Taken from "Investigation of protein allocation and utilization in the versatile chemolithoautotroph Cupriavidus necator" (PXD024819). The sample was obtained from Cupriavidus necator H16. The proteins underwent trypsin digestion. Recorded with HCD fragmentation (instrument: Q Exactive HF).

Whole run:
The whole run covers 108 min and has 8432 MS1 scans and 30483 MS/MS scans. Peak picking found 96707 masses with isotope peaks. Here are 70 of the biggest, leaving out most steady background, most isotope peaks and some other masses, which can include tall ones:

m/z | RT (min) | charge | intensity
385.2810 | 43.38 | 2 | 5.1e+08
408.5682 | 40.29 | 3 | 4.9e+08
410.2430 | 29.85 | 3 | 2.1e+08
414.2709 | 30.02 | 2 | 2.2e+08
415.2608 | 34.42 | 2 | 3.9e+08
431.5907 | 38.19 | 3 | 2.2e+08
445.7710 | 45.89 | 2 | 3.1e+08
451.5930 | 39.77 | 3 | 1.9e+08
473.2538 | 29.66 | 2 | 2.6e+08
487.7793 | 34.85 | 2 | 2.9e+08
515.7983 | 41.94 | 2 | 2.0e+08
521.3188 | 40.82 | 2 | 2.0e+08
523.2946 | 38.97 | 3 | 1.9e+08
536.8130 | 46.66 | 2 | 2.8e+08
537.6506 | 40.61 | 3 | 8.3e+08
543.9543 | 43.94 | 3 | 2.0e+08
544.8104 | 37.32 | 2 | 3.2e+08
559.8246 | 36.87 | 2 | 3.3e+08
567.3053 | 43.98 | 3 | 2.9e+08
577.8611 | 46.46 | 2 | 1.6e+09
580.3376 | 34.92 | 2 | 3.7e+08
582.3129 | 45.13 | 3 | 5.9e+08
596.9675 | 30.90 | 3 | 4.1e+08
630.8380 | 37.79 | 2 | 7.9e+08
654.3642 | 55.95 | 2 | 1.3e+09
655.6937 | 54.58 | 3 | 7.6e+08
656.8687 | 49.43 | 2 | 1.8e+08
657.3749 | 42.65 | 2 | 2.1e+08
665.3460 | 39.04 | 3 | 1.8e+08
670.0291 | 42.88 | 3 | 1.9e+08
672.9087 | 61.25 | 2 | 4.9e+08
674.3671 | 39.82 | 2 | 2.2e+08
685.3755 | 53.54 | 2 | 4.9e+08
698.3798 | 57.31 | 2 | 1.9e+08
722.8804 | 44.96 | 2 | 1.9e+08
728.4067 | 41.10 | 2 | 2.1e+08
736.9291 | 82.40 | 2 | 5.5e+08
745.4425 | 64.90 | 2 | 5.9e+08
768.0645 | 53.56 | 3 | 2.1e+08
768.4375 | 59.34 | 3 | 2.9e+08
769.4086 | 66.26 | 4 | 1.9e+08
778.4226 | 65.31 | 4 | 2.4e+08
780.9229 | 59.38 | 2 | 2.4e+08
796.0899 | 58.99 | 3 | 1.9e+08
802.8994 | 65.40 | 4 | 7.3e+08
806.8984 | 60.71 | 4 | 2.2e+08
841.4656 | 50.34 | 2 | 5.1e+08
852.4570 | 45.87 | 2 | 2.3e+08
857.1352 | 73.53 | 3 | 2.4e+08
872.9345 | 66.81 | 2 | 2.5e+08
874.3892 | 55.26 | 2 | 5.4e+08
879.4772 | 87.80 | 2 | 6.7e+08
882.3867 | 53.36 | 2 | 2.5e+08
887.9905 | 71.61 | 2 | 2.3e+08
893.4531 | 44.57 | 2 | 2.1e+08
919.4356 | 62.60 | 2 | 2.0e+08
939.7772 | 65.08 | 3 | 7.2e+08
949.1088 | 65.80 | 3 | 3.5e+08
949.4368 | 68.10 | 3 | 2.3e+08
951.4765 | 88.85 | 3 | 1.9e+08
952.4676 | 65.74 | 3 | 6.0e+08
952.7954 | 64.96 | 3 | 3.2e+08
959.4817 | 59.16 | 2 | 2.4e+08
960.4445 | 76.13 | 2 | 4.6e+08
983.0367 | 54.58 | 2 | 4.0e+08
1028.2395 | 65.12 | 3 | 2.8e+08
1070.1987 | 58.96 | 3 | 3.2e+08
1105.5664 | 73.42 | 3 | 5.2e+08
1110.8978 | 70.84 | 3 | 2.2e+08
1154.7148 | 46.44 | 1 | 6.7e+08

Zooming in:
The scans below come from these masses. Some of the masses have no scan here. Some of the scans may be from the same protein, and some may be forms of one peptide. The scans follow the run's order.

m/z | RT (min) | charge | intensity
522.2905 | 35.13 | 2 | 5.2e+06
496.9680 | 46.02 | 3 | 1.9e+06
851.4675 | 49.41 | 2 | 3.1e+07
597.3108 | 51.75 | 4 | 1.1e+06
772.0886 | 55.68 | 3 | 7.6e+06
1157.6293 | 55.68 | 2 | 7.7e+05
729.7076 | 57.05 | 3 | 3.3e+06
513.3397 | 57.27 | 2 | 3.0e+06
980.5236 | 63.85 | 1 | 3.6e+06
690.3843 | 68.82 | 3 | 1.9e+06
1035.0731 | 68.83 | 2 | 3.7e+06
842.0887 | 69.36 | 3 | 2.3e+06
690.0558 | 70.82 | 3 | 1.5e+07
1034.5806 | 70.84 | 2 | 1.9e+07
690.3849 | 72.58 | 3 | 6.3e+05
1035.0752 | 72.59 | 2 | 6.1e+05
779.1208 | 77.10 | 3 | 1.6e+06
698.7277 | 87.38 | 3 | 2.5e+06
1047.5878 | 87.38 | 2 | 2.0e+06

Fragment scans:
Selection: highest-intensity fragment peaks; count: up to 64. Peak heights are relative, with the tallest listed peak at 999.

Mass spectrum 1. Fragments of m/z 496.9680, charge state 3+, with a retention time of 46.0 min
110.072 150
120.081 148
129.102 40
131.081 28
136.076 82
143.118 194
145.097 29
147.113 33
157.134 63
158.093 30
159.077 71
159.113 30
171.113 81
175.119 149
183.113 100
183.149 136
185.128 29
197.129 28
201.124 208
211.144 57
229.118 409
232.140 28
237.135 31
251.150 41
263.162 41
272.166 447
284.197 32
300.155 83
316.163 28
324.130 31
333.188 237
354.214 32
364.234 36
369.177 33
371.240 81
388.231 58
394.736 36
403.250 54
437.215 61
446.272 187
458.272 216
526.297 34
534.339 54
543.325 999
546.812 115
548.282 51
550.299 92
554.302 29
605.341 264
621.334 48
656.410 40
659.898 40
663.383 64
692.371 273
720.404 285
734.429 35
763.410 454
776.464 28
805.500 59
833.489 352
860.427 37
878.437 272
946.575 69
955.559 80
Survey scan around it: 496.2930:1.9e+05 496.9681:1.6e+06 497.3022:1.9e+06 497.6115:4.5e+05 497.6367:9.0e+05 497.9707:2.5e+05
Peak assignments:
* 175.119 = y1 +R
* 232.140 = y2 +G
* 333.188 = y3 +T
* 446.272 = y4 +L
* 543.325 = y5 +P
* 272.166 = y5^2
* 656.410 = y6 +L
* 955.559 = y9 +GEL
* 546.812 = y10^2 +H
* 659.898 = y12^2 +LL
* 171.113 = b2 +AV
* 284.197 = b3 +L
* 534.339 = b5 +LH
* 720.404 = b7 +GE
* 833.489 = b8 +L
* 946.575 = b9 +L
* 158.093 = y1-17
* 316.163 = y3-17
* 526.297 = y5-17
* 263.162 = y5-18^2
* 143.118 = a2
* 131.081 = internal TG-28
* 159.077 = internal TG
* 183.149 = internal LP-28
* 211.144 = internal LP
* 251.150 = internal LH
* 300.155 = internal GEL
* 324.130 = internal HGE
* 364.234 = internal LLH
* 437.215 = internal LHGE
* 110.072 = immonium H
Best hit: AVLLHGELLPLTGR (near certain)

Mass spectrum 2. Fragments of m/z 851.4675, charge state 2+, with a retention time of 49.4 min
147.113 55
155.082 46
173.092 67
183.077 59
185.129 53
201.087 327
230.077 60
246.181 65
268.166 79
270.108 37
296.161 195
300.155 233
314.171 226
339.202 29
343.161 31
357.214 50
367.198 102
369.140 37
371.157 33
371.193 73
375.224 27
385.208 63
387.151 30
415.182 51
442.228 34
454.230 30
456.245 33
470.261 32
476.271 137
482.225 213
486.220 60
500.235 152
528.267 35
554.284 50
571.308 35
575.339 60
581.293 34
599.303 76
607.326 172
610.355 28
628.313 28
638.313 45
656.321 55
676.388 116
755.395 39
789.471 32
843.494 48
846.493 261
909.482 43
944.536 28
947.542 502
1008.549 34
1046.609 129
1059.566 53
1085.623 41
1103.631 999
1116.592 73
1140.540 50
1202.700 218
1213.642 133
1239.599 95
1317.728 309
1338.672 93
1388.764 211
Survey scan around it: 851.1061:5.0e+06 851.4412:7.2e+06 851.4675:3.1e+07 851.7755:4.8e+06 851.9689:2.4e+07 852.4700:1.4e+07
Peak assignments:
* 147.113 = y1 +K
* 246.181 = y2 +V
* 375.224 = y3 +E
* 476.271 = y4 +T
* 575.339 = y5 +V
* 676.388 = y6 +T
* 789.471 = y7 +L
* 846.493 = y8 +G
* 947.542 = y9 +T
* 1046.609 = y10 +V
* 1103.631 = y11 +G
* 1202.700 = y12 +V
* 1317.728 = y13 +D
* 1388.764 = y14 +A
* 201.087 = b2 +EA
* 314.171 = b3 +L
* 385.208 = b4 +A
* 500.235 = b5 +D
* 599.303 = b6 +V
* 656.321 = b7 +G
* 755.395 = b8 +V
* 357.214 = y3-18
* 1085.623 = y11-18
* 183.077 = b2-18
* 296.161 = b3-18
* 367.198 = b4-18
* 482.225 = b5-18
* 581.293 = b6-18
* 638.313 = b7-18
* 173.092 = a2
* 571.308 = a6
* 185.129 = internal AL
* 300.155 = internal LAD
* 343.161 = internal ADVG
* 371.193 = internal ALAD
Best hit: EALADVGVTGLTVTEVK (near certain)

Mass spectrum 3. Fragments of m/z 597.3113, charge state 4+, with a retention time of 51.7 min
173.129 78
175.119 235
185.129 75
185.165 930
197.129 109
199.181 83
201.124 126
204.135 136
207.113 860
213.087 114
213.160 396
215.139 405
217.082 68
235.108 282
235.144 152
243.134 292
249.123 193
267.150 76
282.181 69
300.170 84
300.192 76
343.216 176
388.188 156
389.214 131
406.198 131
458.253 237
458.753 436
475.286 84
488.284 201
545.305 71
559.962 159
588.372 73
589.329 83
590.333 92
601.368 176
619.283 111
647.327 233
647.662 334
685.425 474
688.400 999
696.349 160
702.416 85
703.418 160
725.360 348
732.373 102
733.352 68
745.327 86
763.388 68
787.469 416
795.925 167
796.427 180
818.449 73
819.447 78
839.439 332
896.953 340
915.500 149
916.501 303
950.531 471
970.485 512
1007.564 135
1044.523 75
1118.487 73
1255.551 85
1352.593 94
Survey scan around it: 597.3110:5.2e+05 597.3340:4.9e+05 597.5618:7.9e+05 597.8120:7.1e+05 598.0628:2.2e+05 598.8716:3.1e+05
Peak assignments:
* 204.135 = y2 +GK
* 475.286 = y5 +ASL
* 588.372 = y6 +L
* 685.425 = y7 +P
* 343.216 = y7^2
* 795.925 = y14^2
* 839.439 = y15^2 +S
* 559.962 = y15^3
* 896.953 = y16^2 +D
* 970.485 = y17^2 +F
* 647.327 = y17^3
* 696.349 = y18^3 +F
* 725.360 = y19^3 +S
* 213.160 = b2 +VL
* 300.192 = b3 +S
* 282.181 = b3-18
* 185.165 = a2
* 647.662 = y17^3 M+1
* 796.427 = y14^2 M+1
Best hit: VLSFFDSPWRAEEHPLASLGK (near certain)

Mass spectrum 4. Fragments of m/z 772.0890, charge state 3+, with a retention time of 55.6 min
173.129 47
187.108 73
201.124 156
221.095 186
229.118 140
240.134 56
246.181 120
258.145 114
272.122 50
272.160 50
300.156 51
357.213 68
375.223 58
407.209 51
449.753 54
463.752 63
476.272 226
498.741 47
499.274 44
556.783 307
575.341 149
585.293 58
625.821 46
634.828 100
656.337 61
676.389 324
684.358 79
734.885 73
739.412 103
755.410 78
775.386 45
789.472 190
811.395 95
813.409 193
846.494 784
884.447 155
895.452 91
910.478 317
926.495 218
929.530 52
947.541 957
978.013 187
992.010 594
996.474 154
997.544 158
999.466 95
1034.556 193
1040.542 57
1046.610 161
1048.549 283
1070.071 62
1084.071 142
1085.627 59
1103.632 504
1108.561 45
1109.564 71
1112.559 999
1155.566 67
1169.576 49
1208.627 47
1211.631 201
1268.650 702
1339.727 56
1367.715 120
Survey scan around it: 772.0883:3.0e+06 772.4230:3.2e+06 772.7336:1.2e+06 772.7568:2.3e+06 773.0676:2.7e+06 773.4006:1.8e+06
Relative to scan 2, this peptide measures about 612.32 Da heavier. The peaks in common include scan 2's y4, y5, y6, y7, y8, y9, y10 and y11. Shifted by that mass: that scan's b2 to 813.409 (b7 here), b3 to 926.495 (b8 here), b5 to 1112.559 (b10 here), b6 to 1211.631 (b11 here), b7 to 1268.650 (b12 here).
Peak assignments:
* 246.181 = y2 +VK
* 375.223 = y3 +E
* 476.272 = y4 +T
* 575.341 = y5 +V
* 676.389 = y6 +T
* 789.472 = y7 +L
* 846.494 = y8 +G
* 947.541 = y9 +T
* 1046.610 = y10 +V
* 1103.632 = y11 +G
* 229.118 = b2 +LD
* 813.409 = b7
* 407.209 = b7^2
* 926.495 = b8 +L
* 463.752 = b8^2
* 499.274 = b9^2 +A
* 1112.559 = b10 +D
* 556.783 = b10^2
* 1211.631 = b11 +V
* 1268.650 = b12 +G
* 634.828 = b12^2
* 1367.715 = b13 +V
* 684.358 = b13^2
* 734.885 = b14^2 +T
* 357.213 = y3-18
* 1085.627 = y11-18
* 625.821 = b12-18^2
* 201.124 = a2
* 1339.727 = a13
* 240.134 = internal GVT-18
* 258.145 = internal GVT
* 272.122 = internal DVG
* 272.160 = internal TGL
* 300.156 = internal LAD
Best hit: LDEVREALADVGVTGLTVTEVK (near certain)

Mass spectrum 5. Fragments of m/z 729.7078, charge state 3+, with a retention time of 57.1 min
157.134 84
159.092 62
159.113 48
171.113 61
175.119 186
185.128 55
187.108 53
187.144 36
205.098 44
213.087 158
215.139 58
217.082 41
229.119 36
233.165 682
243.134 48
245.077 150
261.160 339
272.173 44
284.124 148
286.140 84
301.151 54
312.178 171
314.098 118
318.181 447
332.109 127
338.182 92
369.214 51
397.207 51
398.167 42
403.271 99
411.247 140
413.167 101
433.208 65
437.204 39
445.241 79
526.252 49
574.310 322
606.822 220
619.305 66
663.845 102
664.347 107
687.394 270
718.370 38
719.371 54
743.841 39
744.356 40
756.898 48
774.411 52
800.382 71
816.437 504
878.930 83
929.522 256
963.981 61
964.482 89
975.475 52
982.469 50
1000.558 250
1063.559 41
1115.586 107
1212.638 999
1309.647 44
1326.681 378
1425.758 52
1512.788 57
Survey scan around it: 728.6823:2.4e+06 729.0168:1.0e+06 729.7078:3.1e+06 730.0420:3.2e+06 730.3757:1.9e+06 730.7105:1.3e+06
Peak assignments:
* 175.119 = y1 +R
* 312.178 = y2 +H
* 411.247 = y3 +V
* 574.310 = y4 +Y
* 687.394 = y5 +I
* 816.437 = y6 +E
* 929.522 = y7 +I
* 1000.558 = y8 +A
* 1115.586 = y9 +D
* 1212.638 = y10 +P
* 606.822 = y10^2
* 1326.681 = y11 +N
* 663.845 = y11^2
* 1425.758 = y12 +V
* 1512.788 = y13 +S
* 756.898 = y13^2
* 878.930 = y15^2 +DE
* 963.981 = y17^2 +GI
* 261.160 = b2 +IF
* 318.181 = b3 +G
* 975.475 = b9
* 1309.647 = y11-17
* 744.356 = b7-18
* 233.165 = a2
* 157.134 = internal AI-28
* 159.113 = internal SV-28
* 171.113 = internal GI
* 185.128 = internal AI
* 187.108 = internal SV
* 205.098 = internal FG
* 213.087 = internal PD
* 215.139 = internal IE-28
* 217.082 = internal ES
* 229.119 = internal ID
* 243.134 = internal IE
* 245.077 = internal DE
* 284.124 = internal PDA
* 286.140 = internal GID
* 301.151 = internal SVN
* 314.098 = internal DES-18
* 332.109 = internal DES
* 397.207 = internal PDAI
* 398.167 = internal NPDA
* 433.208 = internal FGID
* 526.252 = internal PDAIE
* 664.347 = y11^2 M+1
* 964.482 = y17^2 M+1
Best hit: IFGIDESVNPDAIEIYVHR (near certain)

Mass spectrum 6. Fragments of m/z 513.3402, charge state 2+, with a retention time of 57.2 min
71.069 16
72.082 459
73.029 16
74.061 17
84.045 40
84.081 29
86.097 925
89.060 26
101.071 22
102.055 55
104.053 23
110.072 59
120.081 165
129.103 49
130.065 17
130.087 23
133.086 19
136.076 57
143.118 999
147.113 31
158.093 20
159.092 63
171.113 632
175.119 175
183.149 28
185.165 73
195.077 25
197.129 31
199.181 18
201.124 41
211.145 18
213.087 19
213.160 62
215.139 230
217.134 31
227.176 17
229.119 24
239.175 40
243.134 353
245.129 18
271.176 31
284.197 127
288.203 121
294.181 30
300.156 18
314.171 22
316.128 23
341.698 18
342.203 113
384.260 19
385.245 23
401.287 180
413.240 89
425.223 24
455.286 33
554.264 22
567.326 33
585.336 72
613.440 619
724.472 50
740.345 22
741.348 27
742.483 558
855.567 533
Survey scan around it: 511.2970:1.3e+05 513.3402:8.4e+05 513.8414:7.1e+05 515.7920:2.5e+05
Peak assignments:
* 175.119 = y1 +R
* 288.203 = y2 +L
* 401.287 = y3 +L
* 613.440 = y5 +VL
* 742.483 = y6 +E
* 855.567 = y7 +L
* 171.113 = b2 +AV
* 284.197 = b3 +L
* 413.240 = b4 +E
* 158.093 = y1-17
* 271.176 = y2-17
* 384.260 = y3-17
* 724.472 = y6-18
* 143.118 = a2
* 385.245 = a4
* 185.165 = internal VL-28
* 199.181 = internal LL-28
* 201.124 = internal EV-28
* 213.160 = internal VL
* 215.139 = internal LE-28
* 227.176 = internal LL
* 229.119 = internal EV
* 243.134 = internal LE
* 342.203 = internal VLE
* 455.286 = internal LEVL
* 72.082 = immonium V
* 84.045 = immonium E-18
* 86.097 = immonium L/I
* 102.055 = immonium E
Best hit: AVLEVLLLR (near certain)
Probably mixed in: LRDLSPLWEMFK, charge 3, m/z 512.27; its peaks: y1 147.113, y2 294.181, y3 425.223, y4 554.264, b5 585.336, y5 740.345

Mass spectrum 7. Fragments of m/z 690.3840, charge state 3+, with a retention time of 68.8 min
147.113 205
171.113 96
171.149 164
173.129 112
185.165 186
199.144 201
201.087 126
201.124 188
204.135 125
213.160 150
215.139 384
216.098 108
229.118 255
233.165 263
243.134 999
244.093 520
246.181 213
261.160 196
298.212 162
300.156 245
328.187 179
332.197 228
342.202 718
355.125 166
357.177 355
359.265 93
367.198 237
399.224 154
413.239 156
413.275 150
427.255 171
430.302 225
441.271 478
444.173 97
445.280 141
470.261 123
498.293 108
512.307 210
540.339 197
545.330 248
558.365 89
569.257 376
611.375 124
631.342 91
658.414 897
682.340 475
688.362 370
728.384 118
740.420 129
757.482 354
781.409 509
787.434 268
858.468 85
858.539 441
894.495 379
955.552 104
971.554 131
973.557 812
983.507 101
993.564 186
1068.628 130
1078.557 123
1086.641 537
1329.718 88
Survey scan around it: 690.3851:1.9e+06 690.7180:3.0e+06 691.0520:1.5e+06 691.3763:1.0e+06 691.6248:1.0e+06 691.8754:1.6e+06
Peak assignments:
* 147.113 = y1 +K
* 246.181 = y2 +V
* 359.265 = y3 +I
* 430.302 = y4 +A
* 545.330 = y5 +D
* 658.414 = y6 +L
* 757.482 = y7 +V
* 973.557 = y9 +DT
* 1086.641 = y10 +L
* 1329.718 = y12 +N[Deamidated]Q
* 243.134 = b2 +IE
* 342.202 = b3 +V
* 441.271 = b4 +V
* 540.339 = b5 +V
* 611.375 = b6 +A
* 740.420 = b7 +E
* 983.507 = b9 +N[Deamidated]Q
* 413.275 = y4-17
* 955.552 = y9-18
* 1068.628 = y10-18
* 215.139 = a2
* 171.113 = internal VA
* 171.149 = internal VV-28
* 173.129 = internal TV-28
* 185.165 = internal VL-28
* 199.144 = internal VV
* 201.087 = internal AE
* 201.124 = internal TV
* 213.160 = internal VL
* 216.098 = internal N[Deamidated]Q-28
* 229.118 = internal EV
* 244.093 = internal N[Deamidated]Q
* 298.212 = internal VVV
* 300.156 = internal VAE
* 328.187 = internal EVV
* 357.177 = internal N[Deamidated]QL
* 399.224 = internal VVAE
* 413.239 = internal LDAI
* 427.255 = internal EVVV
* 444.173 = internal AEN[Deamidated]Q
Best hit: IEVVVAEN[Deamidated]QLDTVLDAIVK (very likely); or IEVVVAENQ[Deamidated]LDTVLDAIVK (long shot)
These differ only in where the modification sits.

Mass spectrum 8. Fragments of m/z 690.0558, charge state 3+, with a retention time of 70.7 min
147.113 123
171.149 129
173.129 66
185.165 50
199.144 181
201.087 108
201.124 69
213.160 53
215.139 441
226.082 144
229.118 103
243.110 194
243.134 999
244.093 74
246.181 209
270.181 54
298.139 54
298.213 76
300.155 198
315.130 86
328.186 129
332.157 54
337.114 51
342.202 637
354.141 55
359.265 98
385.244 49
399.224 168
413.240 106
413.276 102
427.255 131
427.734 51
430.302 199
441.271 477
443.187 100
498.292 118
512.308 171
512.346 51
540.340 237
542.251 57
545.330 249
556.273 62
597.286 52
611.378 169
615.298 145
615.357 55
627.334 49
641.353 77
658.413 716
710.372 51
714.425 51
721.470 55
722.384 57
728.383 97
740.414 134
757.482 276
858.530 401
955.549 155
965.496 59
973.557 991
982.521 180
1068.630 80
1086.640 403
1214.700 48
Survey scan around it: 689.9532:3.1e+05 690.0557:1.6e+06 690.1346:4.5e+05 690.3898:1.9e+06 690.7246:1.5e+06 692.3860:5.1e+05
Relative to scan 7, this peptide measures about 0.98 Da lighter. Recurring here: scan 7's y2, y3, y4, y5, y6, y7, y9 and y10. Moved by the same mass: scan 7's b9 to 982.521.
Peak assignments:
* 147.113 = y1 +K
* 246.181 = y2 +V
* 359.265 = y3 +I
* 430.302 = y4 +A
* 545.330 = y5 +D
* 658.413 = y6 +L
* 757.482 = y7 +V
* 858.530 = y8 +T
* 973.557 = y9 +D
* 1086.640 = y10 +L
* 1214.700 = y11 +Q
* 243.134 = b2 +IE
* 342.202 = b3 +V
* 441.271 = b4 +V
* 540.340 = b5 +V
* 611.378 = b6 +A
* 740.414 = b7 +E
* 982.521 = b9 +NQ
* 413.276 = y4-17
* 955.549 = y9-18
* 1068.630 = y10-18
* 965.496 = b9-17
* 215.139 = a2
* 512.346 = a5
* 171.149 = internal VV-28
* 173.129 = internal TV-28
* 185.165 = internal VL-28
* 199.144 = internal VV
* 201.087 = internal AE
* 201.124 = internal TV
* 213.160 = internal VL
* 226.082 = internal EN-18
* 229.118 = internal EV
* 243.110 = internal NQ
* 244.093 = internal EN
* 270.181 = internal VVA
* 298.213 = internal VVV
* 300.155 = internal VAE
* 315.130 = internal AEN
* 328.186 = internal EVV
* 399.224 = internal VVAE
* 413.240 = internal LDAI
* 427.255 = internal EVVV
* 443.187 = internal AENQ
Best hit: IEVVVAENQLDTVLDAIVK (near certain)

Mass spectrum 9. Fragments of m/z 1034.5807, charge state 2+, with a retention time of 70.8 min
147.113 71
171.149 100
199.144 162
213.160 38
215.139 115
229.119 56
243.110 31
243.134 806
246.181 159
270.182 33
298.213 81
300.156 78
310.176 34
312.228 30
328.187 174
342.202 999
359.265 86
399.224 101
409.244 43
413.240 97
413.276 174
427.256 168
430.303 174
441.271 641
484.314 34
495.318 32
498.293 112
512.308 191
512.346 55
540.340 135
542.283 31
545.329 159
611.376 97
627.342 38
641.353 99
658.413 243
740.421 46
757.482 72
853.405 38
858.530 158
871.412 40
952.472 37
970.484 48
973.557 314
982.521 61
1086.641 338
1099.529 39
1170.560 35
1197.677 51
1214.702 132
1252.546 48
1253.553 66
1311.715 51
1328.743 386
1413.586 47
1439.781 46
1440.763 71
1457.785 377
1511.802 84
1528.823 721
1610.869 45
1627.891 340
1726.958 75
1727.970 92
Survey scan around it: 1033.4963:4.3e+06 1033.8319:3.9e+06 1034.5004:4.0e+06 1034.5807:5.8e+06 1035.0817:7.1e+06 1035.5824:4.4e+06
The same neutral mass as scan 8, in a different charge state and at about the same time. Shared peaks include that scan's y4, y5, y6, y7, y8, y9, y10 and y11.
Peak assignments:
* 147.113 = y1 +K
* 246.181 = y2 +V
* 359.265 = y3 +I
* 430.303 = y4 +A
* 545.329 = y5 +D
* 658.413 = y6 +L
* 757.482 = y7 +V
* 858.530 = y8 +T
* 973.557 = y9 +D
* 1086.641 = y10 +L
* 1214.702 = y11 +Q
* 1328.743 = y12 +N
* 1457.785 = y13 +E
* 1528.823 = y14 +A
* 1627.891 = y15 +V
* 1726.958 = y16 +V
* 243.134 = b2 +IE
* 342.202 = b3 +V
* 441.271 = b4 +V
* 540.340 = b5 +V
* 611.376 = b6 +A
* 740.421 = b7 +E
* 982.521 = b9 +NQ
* 413.276 = y4-17
* 1197.677 = y11-17
* 1311.715 = y12-17
* 1439.781 = y13-18
* 1440.763 = y13-17
* 1511.802 = y14-17
* 1610.869 = y15-17
* 215.139 = a2
* 512.346 = a5
* 171.149 = internal VV-28
* 199.144 = internal VV
* 213.160 = internal VL
* 229.119 = internal EV
* 243.110 = internal NQ
* 270.182 = internal VVA
* 298.213 = internal VVV
* 300.156 = internal VAE
* 310.176 = internal EVV-18
* 328.187 = internal EVV
* 399.224 = internal VVAE
* 413.240 = internal LDAI
* 427.256 = internal EVVV
* 1727.970 = y16 M+1
Best hit: IEVVVAENQLDTVLDAIVK (near certain)

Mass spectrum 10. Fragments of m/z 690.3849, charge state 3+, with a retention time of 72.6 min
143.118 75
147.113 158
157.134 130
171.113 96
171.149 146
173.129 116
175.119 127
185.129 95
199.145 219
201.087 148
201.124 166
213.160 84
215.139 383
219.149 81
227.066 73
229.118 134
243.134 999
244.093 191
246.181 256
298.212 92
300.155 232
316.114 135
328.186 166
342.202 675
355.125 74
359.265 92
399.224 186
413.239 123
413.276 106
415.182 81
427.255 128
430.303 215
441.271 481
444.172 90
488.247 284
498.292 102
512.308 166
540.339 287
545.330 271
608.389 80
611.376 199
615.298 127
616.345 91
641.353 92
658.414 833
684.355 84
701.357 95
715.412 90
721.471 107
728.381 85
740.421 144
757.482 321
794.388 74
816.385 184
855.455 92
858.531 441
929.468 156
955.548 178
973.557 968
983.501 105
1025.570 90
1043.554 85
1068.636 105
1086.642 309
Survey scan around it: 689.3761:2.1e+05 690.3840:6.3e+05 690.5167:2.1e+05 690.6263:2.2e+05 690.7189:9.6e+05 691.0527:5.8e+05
The same precursor as scan 7, but 4 min later. The peaks in common include that scan's y2, y3, y4, y5, y6, y7, y9 and y10.
Peak assignments:
* 147.113 = y1 +K
* 246.181 = y2 +V
* 359.265 = y3 +I
* 430.303 = y4 +A
* 545.330 = y5 +D
* 658.414 = y6 +L
* 757.482 = y7 +V
* 858.531 = y8 +T
* 973.557 = y9 +D
* 1086.642 = y10 +L
* 243.134 = b2 +IE
* 342.202 = b3 +V
* 441.271 = b4 +V
* 540.339 = b5 +V
* 611.376 = b6 +A
* 740.421 = b7 +E
* 983.501 = b9 +N[Deamidated]Q
* 413.276 = y4-17
* 955.548 = y9-18
* 1068.636 = y10-18
* 215.139 = a2
* 143.118 = internal VA-28
* 157.134 = internal AI-28
* 171.113 = internal VA
* 171.149 = internal VV-28
* 173.129 = internal TV-28
* 185.129 = internal AI
* 199.145 = internal VV
* 201.087 = internal AE
* 201.124 = internal TV
* 213.160 = internal VL
* 229.118 = internal EV
* 244.093 = internal N[Deamidated]Q
* 298.212 = internal VVV
* 300.155 = internal VAE
* 316.114 = internal AEN[Deamidated]
* 328.186 = internal EVV
* 399.224 = internal VVAE
* 413.239 = internal LDAI
* 415.182 = internal VAEN[Deamidated]
* 427.255 = internal EVVV
* 444.172 = internal AEN[Deamidated]Q
Best hit: IEVVVAEN[Deamidated]QLDTVLDAIVK (near certain)

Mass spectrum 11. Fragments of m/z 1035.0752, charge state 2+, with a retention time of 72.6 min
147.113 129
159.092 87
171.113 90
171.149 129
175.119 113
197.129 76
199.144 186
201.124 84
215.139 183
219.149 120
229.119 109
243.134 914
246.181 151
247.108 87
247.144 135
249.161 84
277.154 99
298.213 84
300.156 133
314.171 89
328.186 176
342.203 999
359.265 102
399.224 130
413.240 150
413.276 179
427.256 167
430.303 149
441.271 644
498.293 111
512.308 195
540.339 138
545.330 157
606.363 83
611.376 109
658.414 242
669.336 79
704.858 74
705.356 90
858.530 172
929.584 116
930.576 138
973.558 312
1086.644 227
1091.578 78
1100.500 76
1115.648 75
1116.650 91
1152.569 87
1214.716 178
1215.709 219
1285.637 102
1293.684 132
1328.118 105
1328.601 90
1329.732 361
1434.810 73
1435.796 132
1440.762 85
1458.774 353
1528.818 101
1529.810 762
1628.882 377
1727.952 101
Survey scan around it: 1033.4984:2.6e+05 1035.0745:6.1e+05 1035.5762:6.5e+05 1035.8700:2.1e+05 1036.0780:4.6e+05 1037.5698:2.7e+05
The same neutral mass as scan 10, in a different charge state and at about the same time. The peaks in common include scan 10's y2, y3, y4, y5, y6, y8, y9 and y10.
Peak assignments:
* 147.113 = y1 +K
* 246.181 = y2 +V
* 359.265 = y3 +I
* 430.303 = y4 +A
* 545.330 = y5 +D
* 658.414 = y6 +L
* 858.530 = y8 +TV
* 973.558 = y9 +D
* 1086.644 = y10 +L
* 1329.732 = y12 +N[Deamidated]Q
* 1458.774 = y13 +E
* 1529.810 = y14 +A
* 1628.882 = y15 +V
* 1727.952 = y16 +V
* 243.134 = b2 +IE
* 342.203 = b3 +V
* 441.271 = b4 +V
* 540.339 = b5 +V
* 611.376 = b6 +A
* 413.276 = y4-17
* 1440.762 = y13-18
* 215.139 = a2
* 171.113 = internal VA
* 171.149 = internal VV-28
* 199.144 = internal VV
* 201.124 = internal TV
* 229.119 = internal EV
* 298.213 = internal VVV
* 300.156 = internal VAE
* 328.186 = internal EVV
* 399.224 = internal VVAE
* 413.240 = internal LDAI
* 427.256 = internal EVVV
Best hit: IEVVVAEN[Deamidated]QLDTVLDAIVK (near certain)

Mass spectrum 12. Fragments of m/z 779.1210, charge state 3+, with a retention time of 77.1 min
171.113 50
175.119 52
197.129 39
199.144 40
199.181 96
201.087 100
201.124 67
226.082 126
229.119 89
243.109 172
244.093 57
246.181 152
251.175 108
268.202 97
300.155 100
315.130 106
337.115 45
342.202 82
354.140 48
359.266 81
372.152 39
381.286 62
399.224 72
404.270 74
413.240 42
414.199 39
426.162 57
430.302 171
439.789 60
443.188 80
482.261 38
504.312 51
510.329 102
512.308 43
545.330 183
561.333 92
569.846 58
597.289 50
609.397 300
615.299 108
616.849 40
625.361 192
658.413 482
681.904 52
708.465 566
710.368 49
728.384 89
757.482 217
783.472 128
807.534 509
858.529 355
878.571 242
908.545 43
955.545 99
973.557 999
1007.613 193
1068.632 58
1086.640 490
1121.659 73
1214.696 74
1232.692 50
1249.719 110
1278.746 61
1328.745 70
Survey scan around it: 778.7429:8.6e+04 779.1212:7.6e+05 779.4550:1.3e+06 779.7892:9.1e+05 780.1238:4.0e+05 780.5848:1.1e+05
Relative to scan 9, the neutral mass is about 267.19 Da heavier. Recurring here: that scan's y5, y6, y7, y8, y9, y10, y11 and y12. Moved by the same mass: scan 9's b2 to 510.329 (b4 here), b3 to 609.397 (b5 here), b4 to 708.465 (b6 here), b5 to 807.534 (b7 here), b6 to 878.571 (b8 here).
Peak assignments:
* 246.181 = y2 +VK
* 359.266 = y3 +I
* 430.302 = y4 +A
* 545.330 = y5 +D
* 658.413 = y6 +L
* 757.482 = y7 +V
* 858.529 = y8 +T
* 973.557 = y9 +D
* 1086.640 = y10 +L
* 1214.696 = y11 +Q
* 1328.745 = y12 +N
* 268.202 = b2 +[Delta:H(2)C(2)]-IK
* 381.286 = b3 +I
* 510.329 = b4 +E
* 609.397 = b5 +V
* 708.465 = b6 +V
* 807.534 = b7 +V
* 404.270 = b7^2
* 878.571 = b8 +A
* 439.789 = b8^2
* 1007.613 = b9 +E
* 504.312 = b9^2
* 1121.659 = b10 +N
* 561.333 = b10^2
* 1249.719 = b11 +Q
* 625.361 = b11^2
* 681.904 = b12^2 +L
* 955.545 = y9-18
* 1068.632 = y10-18
* 251.175 = b2-17
* 1232.692 = b11-17
* 616.849 = b11-17^2
* 171.113 = internal VA
* 199.144 = internal VV
* 201.087 = internal AE
* 201.124 = internal TV
* 226.082 = internal EN-18
* 229.119 = internal EV
* 243.109 = internal NQ
* 244.093 = internal EN
* 300.155 = internal VAE
* 315.130 = internal AEN
* 342.202 = internal IEV
* 354.140 = internal ENQ-18
* 372.152 = internal ENQ
* 399.224 = internal VVAE
* 413.240 = internal LDAI
* 414.199 = internal VAEN
* 443.188 = internal AENQ
Best hit: [Delta:H(2)C(2)]-IKIEVVVAENQLDTVLDAIVK (toss-up)

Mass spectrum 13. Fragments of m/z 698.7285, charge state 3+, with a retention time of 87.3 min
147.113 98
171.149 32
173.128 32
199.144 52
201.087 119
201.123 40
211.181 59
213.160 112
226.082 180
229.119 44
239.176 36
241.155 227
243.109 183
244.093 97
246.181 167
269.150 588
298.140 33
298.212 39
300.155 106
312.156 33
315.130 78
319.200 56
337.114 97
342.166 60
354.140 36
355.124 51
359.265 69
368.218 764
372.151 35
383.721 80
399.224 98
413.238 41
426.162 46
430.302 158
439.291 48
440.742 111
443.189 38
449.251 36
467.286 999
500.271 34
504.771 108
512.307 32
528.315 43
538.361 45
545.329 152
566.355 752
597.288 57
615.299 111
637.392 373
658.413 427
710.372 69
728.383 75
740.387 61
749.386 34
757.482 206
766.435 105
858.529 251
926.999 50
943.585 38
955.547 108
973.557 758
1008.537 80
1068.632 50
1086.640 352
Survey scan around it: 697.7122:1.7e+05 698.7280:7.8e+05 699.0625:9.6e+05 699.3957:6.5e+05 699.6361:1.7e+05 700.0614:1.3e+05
Compared with scan 9, the neutral mass is about 26.02 Da heavier. Shared peaks include scan 9's y3, y4, y5, y6, y7, y8, y9 and y10. Moved by the same mass: that scan's b2 to 269.150, b3 to 368.218, b4 to 467.286, b5 to 566.355, b6 to 637.392.
Peak assignments:
* 147.113 = y1 +K
* 246.181 = y2 +V
* 359.265 = y3 +I
* 430.302 = y4 +A
* 545.329 = y5 +D
* 658.413 = y6 +L
* 757.482 = y7 +V
* 858.529 = y8 +T
* 973.557 = y9 +D
* 1086.640 = y10 +L
* 269.150 = b2 +[Delta:H(2)C(2)]-IE
* 368.218 = b3 +V
* 467.286 = b4 +V
* 566.355 = b5 +V
* 637.392 = b6 +A
* 766.435 = b7 +E
* 1008.537 = b9 +NQ
* 955.547 = y9-18
* 1068.632 = y10-18
* 241.155 = a2
* 439.291 = a4
* 538.361 = a5
* 171.149 = internal VV-28
* 173.128 = internal TV-28
* 199.144 = internal VV
* 201.087 = internal AE
* 201.123 = internal TV
* 213.160 = internal VL
* 226.082 = internal EN-18
* 229.119 = internal EV
* 243.109 = internal NQ
* 244.093 = internal EN
* 298.212 = internal VVV
* 300.155 = internal VAE
* 315.130 = internal AEN
* 354.140 = internal ENQ-18
* 372.151 = internal ENQ
* 399.224 = internal VVAE
* 413.238 = internal LDAI
* 443.189 = internal AENQ
Best hit: [Delta:H(2)C(2)]-IEVVVAENQLDTVLDAIVK (very likely)

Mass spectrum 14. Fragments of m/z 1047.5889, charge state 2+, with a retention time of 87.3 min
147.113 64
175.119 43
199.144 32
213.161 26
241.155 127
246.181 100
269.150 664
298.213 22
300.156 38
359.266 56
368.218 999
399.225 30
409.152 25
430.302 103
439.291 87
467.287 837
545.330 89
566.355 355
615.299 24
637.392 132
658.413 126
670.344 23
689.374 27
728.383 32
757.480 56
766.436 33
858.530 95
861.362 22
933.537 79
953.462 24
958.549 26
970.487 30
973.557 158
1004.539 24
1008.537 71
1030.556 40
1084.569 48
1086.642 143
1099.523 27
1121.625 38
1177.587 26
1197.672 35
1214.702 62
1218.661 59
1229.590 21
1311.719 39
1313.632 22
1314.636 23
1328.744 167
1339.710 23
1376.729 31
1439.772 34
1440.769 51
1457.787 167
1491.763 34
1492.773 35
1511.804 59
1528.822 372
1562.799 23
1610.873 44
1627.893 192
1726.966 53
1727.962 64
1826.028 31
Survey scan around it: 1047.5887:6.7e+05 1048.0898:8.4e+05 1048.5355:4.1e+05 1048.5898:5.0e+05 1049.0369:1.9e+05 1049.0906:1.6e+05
Same neutral mass as scan 13, in a different charge state and at about the same time. Shared peaks include scan 13's y3, y4, y5, y6, y7, y8, y9 and y10.
Peak assignments:
* 147.113 = y1 +K
* 246.181 = y2 +V
* 359.266 = y3 +I
* 430.302 = y4 +A
* 545.330 = y5 +D
* 658.413 = y6 +L
* 757.480 = y7 +V
* 858.530 = y8 +T
* 973.557 = y9 +D
* 1086.642 = y10 +L
* 1214.702 = y11 +Q
* 1328.744 = y12 +N
* 1457.787 = y13 +E
* 1528.822 = y14 +A
* 1627.893 = y15 +V
* 1726.966 = y16 +V
* 1826.028 = y17 +V
* 269.150 = b2 +[Delta:H(2)C(2)]-IE
* 368.218 = b3 +V
* 467.287 = b4 +V
* 566.355 = b5 +V
* 637.392 = b6 +A
* 766.436 = b7 +E
* 1008.537 = b9 +NQ
* 1121.625 = b10 +L
* 1197.672 = y11-17
* 1311.719 = y12-17
* 1439.772 = y13-18
* 1440.769 = y13-17
* 1511.804 = y14-17
* 1610.873 = y15-17
* 241.155 = a2
* 439.291 = a4
* 199.144 = internal VV
* 213.161 = internal VL
* 298.213 = internal VVV
* 300.156 = internal VAE
* 399.225 = internal VVAE
* 1727.962 = y16 M+1
Best hit: [Delta:H(2)C(2)]-IEVVVAENQLDTVLDAIVK (very likely)

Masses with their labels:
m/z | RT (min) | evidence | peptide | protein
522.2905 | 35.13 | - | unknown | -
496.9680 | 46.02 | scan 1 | AVLLHGELLPLTGR | Response regulator (Q0K947)
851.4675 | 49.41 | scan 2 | EALADVGVTGLTVTEVK | glnK
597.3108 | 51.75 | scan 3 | VLSFFDSPWRAEEHPLASLGK | 3-hydroxyisobutyryl-CoA hydrolase (Q0K9D4)
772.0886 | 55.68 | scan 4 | LDEVREALADVGVTGLTVTEVK | glnK
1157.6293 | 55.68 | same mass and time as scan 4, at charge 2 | LDEVREALADVGVTGLTVTEVK | glnK
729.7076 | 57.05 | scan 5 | IFGIDESVNPDAIEIYVHR | Response regulator (Q0K947)
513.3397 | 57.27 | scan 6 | AVLEVLLLR | Response regulator (Q0K947)
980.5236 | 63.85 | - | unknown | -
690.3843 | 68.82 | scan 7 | IEVVVAEN[Deamidated]QLDTVLDAIVK (site uncertain) | glnK
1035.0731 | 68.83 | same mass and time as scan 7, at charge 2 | IEVVVAEN[Deamidated]QLDTVLDAIVK (site uncertain) | glnK
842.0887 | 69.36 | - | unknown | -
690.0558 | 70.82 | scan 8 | IEVVVAENQLDTVLDAIVK | glnK
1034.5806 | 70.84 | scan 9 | IEVVVAENQLDTVLDAIVK | glnK
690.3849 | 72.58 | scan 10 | IEVVVAEN[Deamidated]QLDTVLDAIVK | glnK
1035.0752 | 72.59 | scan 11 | IEVVVAEN[Deamidated]QLDTVLDAIVK | glnK
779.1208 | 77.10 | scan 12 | [Delta:H(2)C(2)]-IKIEVVVAENQLDTVLDAIVK (uncertain) | glnK, if the peptide is right
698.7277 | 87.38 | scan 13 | [Delta:H(2)C(2)]-IEVVVAENQLDTVLDAIVK | glnK
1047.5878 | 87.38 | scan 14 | [Delta:H(2)C(2)]-IEVVVAENQLDTVLDAIVK | glnK

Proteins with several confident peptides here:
- Scans 1, 5 and 6: 3 peptides of Response regulator (H16_A2379, Q0K947). These scans cover residues 140-153, 156-164 and 178-196 of its 224 residues.
- Scans 2, 4, 7, 8, 9, 10, 11, 13 and 14: 3 peptides of Nitrogen regulatory protein PII (glnK, Q0KDM3). These scans cover residues 13-34 and 61-79 of its 112 residues. Scan 12 may belong here too.